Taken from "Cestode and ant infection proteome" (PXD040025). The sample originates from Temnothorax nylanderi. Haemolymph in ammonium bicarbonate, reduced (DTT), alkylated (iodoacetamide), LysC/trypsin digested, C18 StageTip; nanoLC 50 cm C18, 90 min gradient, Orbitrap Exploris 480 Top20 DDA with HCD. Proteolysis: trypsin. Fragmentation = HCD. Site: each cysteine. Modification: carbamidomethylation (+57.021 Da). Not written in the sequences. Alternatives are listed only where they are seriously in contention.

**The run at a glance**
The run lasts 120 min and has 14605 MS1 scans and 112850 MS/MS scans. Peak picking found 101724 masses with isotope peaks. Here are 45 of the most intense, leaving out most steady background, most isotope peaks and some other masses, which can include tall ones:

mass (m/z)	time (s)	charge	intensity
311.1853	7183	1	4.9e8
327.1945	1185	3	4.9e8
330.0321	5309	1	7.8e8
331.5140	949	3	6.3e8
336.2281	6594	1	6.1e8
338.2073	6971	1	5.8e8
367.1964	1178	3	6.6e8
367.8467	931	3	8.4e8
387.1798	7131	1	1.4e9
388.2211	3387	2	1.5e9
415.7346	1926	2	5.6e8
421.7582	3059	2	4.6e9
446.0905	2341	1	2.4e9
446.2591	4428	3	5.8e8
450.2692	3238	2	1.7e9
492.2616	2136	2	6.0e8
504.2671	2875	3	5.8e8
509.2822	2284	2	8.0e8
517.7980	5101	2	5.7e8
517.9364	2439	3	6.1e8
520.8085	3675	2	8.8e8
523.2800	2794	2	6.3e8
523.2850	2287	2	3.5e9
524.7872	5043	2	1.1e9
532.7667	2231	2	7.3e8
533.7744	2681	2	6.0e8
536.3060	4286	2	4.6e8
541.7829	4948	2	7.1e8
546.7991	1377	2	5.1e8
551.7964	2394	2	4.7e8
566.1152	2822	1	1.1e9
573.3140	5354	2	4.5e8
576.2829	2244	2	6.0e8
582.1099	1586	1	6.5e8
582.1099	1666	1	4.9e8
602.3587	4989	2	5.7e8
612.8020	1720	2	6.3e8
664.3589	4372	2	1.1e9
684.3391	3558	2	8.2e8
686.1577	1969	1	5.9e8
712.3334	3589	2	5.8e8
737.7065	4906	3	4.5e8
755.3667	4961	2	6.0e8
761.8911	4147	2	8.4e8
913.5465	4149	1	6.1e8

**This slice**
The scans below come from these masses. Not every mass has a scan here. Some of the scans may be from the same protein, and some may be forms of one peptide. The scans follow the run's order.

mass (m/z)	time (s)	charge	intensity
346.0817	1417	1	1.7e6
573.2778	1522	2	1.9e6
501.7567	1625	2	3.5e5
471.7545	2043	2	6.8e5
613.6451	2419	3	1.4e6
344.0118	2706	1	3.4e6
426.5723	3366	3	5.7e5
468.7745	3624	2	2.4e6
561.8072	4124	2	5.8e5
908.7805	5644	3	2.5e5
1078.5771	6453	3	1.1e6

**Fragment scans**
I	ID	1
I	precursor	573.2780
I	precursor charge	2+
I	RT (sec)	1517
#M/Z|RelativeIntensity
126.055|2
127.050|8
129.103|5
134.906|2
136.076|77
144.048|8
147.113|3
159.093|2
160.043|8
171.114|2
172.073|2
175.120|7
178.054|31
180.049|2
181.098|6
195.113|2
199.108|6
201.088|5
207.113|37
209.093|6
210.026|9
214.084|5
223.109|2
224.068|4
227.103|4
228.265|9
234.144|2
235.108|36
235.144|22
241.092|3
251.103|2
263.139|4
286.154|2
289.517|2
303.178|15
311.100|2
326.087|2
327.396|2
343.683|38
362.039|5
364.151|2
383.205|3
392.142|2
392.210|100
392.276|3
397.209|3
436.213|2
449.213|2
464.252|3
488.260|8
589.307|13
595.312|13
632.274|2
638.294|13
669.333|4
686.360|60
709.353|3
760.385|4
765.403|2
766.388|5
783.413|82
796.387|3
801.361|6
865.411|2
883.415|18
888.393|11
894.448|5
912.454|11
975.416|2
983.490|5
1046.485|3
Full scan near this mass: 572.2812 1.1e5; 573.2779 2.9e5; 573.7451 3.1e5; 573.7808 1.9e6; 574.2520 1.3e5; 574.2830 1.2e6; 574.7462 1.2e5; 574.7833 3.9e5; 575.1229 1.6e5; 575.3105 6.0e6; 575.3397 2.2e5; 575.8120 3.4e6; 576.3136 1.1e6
Best candidate: VYSSNPTYSK (prob. 0.99)
Annotated peaks: {"129.103": "y1-H2O", "136.076": "imm(Y)", "147.113": "y1", "234.144": "y2", "235.144": "a2", "263.139": "b2", "397.209": "y3", "595.312": "y5", "709.353": "y6", "796.387": "y7", "865.411": "y8-H2O", "883.415": "y8", "1046.485": "y9"}
Probably mixed in: YAEPPTGQQR, charge 2, m/z 573.78; its peaks: y1 175.120, b2 235.108, y2 303.178, b3 364.151, y4 488.260, y5 589.307, y6 686.360, y7 783.413, y8 912.454, y9 983.490

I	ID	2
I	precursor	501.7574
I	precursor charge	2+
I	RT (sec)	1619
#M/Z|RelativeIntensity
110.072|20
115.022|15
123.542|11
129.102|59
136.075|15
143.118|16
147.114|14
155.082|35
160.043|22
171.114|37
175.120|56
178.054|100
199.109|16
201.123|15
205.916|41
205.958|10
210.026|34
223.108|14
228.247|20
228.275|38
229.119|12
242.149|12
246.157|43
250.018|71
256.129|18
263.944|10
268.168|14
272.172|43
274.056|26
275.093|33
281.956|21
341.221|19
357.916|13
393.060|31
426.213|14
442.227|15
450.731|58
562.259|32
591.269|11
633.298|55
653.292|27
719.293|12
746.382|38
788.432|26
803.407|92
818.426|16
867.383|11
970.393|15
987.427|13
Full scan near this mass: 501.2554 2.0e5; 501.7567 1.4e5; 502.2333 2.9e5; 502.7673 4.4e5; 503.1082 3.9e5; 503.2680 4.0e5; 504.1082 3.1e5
Best candidate: TPGLATNGDR selected as M+1 (prob. 0.99)
Annotated peaks: {"171.114": "a2", "175.120": "y1", "199.109": "b2", "242.149": "int(GLA)", "256.129": "b3", "268.168": "int(PGL)", "450.731": "y9^2+", "562.259": "y5", "633.298": "y6", "746.382": "y7", "803.407": "y8"}

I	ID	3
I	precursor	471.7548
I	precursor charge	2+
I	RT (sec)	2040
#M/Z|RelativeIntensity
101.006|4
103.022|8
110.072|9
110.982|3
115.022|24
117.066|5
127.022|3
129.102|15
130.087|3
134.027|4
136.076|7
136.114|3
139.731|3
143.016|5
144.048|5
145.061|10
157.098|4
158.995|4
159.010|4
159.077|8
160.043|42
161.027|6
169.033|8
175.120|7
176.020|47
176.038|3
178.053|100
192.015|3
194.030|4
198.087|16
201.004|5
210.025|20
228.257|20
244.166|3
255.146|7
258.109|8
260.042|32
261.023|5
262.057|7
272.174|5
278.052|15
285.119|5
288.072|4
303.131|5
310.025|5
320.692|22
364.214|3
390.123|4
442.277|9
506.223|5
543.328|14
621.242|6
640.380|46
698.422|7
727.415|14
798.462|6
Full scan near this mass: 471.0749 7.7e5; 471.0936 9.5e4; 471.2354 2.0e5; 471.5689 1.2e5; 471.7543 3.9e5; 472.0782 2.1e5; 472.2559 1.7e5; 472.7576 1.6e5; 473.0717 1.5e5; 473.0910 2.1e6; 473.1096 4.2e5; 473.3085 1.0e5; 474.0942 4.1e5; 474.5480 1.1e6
Best candidate: GSASPTGLPR (prob. 0.99)
Annotated peaks: {"117.066": "a2", "145.061": "b2", "175.120": "y1", "198.087": "b3-H2O", "255.146": "y2-NH3", "272.174": "y2", "285.119": "b4-H2O", "303.131": "b4", "320.692": "y6^2+", "364.214": "y7^2+", "442.277": "y4", "543.328": "y5", "640.380": "y6", "727.415": "y7", "798.462": "y8"}

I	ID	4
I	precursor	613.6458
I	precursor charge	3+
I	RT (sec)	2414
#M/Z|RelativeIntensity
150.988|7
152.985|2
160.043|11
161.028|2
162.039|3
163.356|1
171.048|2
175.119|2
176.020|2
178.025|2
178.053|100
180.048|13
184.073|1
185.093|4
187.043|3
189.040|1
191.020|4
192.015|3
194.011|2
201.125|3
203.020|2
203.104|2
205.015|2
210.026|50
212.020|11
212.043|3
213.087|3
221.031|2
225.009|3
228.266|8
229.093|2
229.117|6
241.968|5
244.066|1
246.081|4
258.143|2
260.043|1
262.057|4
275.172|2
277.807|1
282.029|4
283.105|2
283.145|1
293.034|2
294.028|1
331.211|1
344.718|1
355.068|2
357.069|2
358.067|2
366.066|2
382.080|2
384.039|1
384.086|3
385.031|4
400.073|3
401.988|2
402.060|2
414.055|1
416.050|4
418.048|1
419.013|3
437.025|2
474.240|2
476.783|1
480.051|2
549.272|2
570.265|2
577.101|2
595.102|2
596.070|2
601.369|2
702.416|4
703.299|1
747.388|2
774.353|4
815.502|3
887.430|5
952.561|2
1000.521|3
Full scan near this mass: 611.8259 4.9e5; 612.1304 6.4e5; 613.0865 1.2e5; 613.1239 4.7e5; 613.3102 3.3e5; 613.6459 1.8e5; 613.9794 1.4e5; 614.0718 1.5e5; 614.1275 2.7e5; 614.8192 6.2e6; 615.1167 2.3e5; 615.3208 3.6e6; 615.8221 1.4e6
Best candidate: ETNNNANQHITVNLQK selected as M+1 (prob. 0.90)
Annotated peaks: {"203.104": "a2", "213.087": "b2-H2O", "258.143": "y2-NH3", "275.172": "y2", "476.783": "y8^2+", "601.369": "y5", "702.416": "y6", "815.502": "y7", "952.561": "y8"}

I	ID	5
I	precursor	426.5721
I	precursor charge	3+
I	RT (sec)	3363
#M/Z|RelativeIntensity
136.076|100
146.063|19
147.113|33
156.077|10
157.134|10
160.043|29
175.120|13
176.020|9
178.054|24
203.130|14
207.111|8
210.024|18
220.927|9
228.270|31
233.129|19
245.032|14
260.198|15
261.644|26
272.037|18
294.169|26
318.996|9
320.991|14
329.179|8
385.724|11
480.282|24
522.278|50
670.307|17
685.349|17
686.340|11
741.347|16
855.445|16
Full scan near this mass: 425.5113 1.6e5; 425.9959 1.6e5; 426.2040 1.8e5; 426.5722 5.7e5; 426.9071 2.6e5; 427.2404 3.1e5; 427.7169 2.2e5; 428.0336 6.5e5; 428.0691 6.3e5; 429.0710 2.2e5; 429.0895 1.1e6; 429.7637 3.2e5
Best candidate: RHIDYLGYIK (prob. 0.99)
Annotated peaks: {"136.076": "imm(Y)", "147.113": "y1", "260.198": "y2", "261.644": "b4^2+", "294.169": "b2", "480.282": "y4", "522.278": "b4", "685.349": "b5", "855.445": "b7"}

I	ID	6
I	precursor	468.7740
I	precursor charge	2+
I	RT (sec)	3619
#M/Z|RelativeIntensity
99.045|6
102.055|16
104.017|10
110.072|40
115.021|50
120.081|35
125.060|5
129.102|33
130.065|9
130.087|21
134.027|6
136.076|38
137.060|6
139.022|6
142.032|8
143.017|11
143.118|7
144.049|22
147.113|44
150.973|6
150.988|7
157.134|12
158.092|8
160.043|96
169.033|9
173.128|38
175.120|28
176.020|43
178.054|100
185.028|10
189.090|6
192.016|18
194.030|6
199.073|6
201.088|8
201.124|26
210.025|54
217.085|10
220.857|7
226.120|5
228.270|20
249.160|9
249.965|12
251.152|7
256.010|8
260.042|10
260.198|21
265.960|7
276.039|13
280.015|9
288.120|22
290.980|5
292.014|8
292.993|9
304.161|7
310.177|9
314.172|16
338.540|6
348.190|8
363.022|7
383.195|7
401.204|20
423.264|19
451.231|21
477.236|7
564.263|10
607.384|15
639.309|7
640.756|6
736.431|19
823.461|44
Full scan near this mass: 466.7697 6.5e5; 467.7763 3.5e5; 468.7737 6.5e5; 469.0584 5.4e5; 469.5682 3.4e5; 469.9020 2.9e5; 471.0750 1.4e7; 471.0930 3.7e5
Best candidate: LSEALYIK (prob. 0.99)
Annotated peaks: {"102.055": "imm(E)", "129.102": "y1-H2O", "130.087": "y1-NH3", "136.076": "imm(Y)", "147.113": "y1", "173.128": "a2", "201.124": "b2", "260.198": "y2", "288.120": "int(SEA)", "314.172": "int(EAL)", "383.195": "b4-H2O", "401.204": "b4", "423.264": "y3", "477.236": "int(EALY)", "607.384": "y5", "736.431": "y6", "823.461": "y7"}

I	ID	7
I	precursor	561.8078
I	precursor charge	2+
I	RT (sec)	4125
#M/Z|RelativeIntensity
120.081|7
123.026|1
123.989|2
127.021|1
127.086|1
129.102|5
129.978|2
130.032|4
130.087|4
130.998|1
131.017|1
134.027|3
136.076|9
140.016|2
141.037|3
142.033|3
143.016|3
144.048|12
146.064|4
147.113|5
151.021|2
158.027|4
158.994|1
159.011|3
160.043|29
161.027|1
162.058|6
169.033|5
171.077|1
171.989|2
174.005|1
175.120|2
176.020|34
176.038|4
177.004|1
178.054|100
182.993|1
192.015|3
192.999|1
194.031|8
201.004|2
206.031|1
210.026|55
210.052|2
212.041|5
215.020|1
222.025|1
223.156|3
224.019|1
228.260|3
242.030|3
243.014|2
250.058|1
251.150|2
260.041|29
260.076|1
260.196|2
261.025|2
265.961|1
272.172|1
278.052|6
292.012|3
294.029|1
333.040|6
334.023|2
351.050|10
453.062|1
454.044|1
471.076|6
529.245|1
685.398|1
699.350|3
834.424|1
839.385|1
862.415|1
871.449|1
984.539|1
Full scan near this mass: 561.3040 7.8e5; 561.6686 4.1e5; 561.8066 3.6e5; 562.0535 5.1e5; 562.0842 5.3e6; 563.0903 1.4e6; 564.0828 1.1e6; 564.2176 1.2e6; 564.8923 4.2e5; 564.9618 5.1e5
Best candidate: HIDYLGYIK selected as M+1 (prob. 0.70)
Annotated peaks: {"129.102": "y1-H2O", "130.087": "y1-NH3", "136.076": "imm(Y)", "147.113": "y1", "223.156": "a2", "251.150": "b2", "260.196": "y2", "529.245": "b4", "699.350": "b6", "862.415": "b7", "871.449": "y7", "984.539": "y8"}

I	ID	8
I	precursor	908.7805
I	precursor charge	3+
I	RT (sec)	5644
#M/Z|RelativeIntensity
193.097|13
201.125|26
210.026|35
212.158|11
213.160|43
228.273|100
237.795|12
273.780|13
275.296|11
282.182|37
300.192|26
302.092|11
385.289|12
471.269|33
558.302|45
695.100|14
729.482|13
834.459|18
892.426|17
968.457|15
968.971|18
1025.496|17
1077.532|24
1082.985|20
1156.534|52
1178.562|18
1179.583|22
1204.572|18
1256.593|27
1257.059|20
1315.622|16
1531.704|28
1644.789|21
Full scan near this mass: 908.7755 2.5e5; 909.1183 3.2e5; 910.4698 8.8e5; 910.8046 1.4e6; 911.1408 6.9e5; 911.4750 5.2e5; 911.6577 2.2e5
Best candidate: VLSIFDNYQLDTHTNEYISPAQR (prob. 0.99)
Annotated peaks: {"201.125": "int(LS)", "213.160": "b2", "282.182": "b3-H2O", "300.192": "b3", "471.269": "y4", "558.302": "y5", "834.459": "y7", "968.457": "y16^2+", "1025.496": "y17^2+", "1077.532": "y9", "1082.985": "y18^2+", "1156.534": "y19^2+", "1178.562": "y10", "1204.572": "y20-NH3^2+", "1256.593": "y21^2+", "1315.622": "y11", "1531.704": "y13", "1644.789": "y14"}

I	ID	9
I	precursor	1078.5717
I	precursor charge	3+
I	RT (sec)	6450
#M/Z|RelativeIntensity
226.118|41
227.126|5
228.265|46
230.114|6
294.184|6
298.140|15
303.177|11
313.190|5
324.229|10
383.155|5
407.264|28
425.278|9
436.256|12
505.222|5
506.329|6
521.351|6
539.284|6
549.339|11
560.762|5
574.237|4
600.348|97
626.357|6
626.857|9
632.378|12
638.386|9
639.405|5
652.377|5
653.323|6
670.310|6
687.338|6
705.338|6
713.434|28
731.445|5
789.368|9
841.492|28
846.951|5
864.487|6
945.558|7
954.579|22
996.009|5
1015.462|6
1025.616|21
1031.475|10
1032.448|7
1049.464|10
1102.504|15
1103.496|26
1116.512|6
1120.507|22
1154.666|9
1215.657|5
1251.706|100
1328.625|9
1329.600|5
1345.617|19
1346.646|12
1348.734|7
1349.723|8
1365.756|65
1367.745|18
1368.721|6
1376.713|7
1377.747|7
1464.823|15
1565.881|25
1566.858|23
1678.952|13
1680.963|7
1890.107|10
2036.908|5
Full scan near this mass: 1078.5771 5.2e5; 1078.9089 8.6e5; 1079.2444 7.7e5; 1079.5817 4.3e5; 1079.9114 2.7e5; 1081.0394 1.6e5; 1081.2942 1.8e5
Best candidate: QTTSSSLTDQAPQPLLTVNPEALQIPTVQR (prob. 0.99)
Annotated peaks: {"226.118": "int(PQ)", "230.114": "b2", "298.140": "int(PEA)", "303.177": "y2", "313.190": "int(ALQ)", "324.229": "int(PLL)", "425.278": "int(PLLT)", "436.256": "int(PQPL)", "505.222": "b5", "539.284": "int(PEALQ)", "549.339": "int(PQPLL)", "574.237": "b6-H2O", "600.348": "y5", "626.357": "y11^2+", "626.857": "y11^2+ M+1", "638.386": "int(PLLTVN)", "687.338": "b7-H2O", "705.338": "b7", "713.434": "y6", "789.368": "b8-NH3", "841.492": "y7", "954.579": "y8", "1025.616": "y9", "1031.475": "b10-H2O", "1032.448": "b10-NH3", "1049.464": "b10", "1102.504": "b11-H2O", "1103.496": "b11-NH3", "1120.507": "b11", "1154.666": "y10", "1251.706": "y11", "1345.617": "b13", "1348.734": "y12-NH3", "1365.756": "y12", "1464.823": "y13", "1565.881": "y14", "1678.952": "y15"}

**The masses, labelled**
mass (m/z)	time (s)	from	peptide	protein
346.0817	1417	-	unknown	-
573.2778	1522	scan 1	VYSSNPTYSK	Poly(U)-specific endoribonuclease homolog (A0A6J1QKE8)
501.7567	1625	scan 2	TPGLATNGDR selected as M+1	Poly(U)-specific endoribonuclease homolog (A0A6J1QKE8)
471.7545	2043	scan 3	GSASPTGLPR	Poly(U)-specific endoribonuclease homolog (A0A6J1QKE8)
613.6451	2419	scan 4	ETNNNANQHITVNLQK selected as M+1	Poly(U)-specific endoribonuclease homolog (A0A6J1QKE8)
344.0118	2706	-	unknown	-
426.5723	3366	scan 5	RHIDYLGYIK	Poly(U)-specific endoribonuclease homolog (A0A6J1QKE8)
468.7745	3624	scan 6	LSEALYIK	Poly(U)-specific endoribonuclease homolog (A0A6J1QKE8)
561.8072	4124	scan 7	HIDYLGYIK selected as M+1 (uncertain)	Poly(U)-specific endoribonuclease homolog (A0A6J1QKE8), if the peptide is right
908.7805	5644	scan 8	VLSIFDNYQLDTHTNEYISPAQR	Poly(U)-specific endoribonuclease homolog (A0A6J1QKE8)
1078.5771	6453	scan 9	QTTSSSLTDQAPQPLLTVNPEALQIPTVQR	Poly(U)-specific endoribonuclease homolog (A0A6J1QKE8)

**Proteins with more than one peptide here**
- Scans 1, 2, 3, 4, 5, 6, 8 and 9: 8 peptides of Poly(U)-specific endoribonuclease homolog (LOC112461781, A0A6J1QKE8, Temnothorax curvispinosus). These scans cover residues 150-159, 257-266, 334-343, 355-431 and 524-533 of its 616 residues. Scan 7 may belong here too.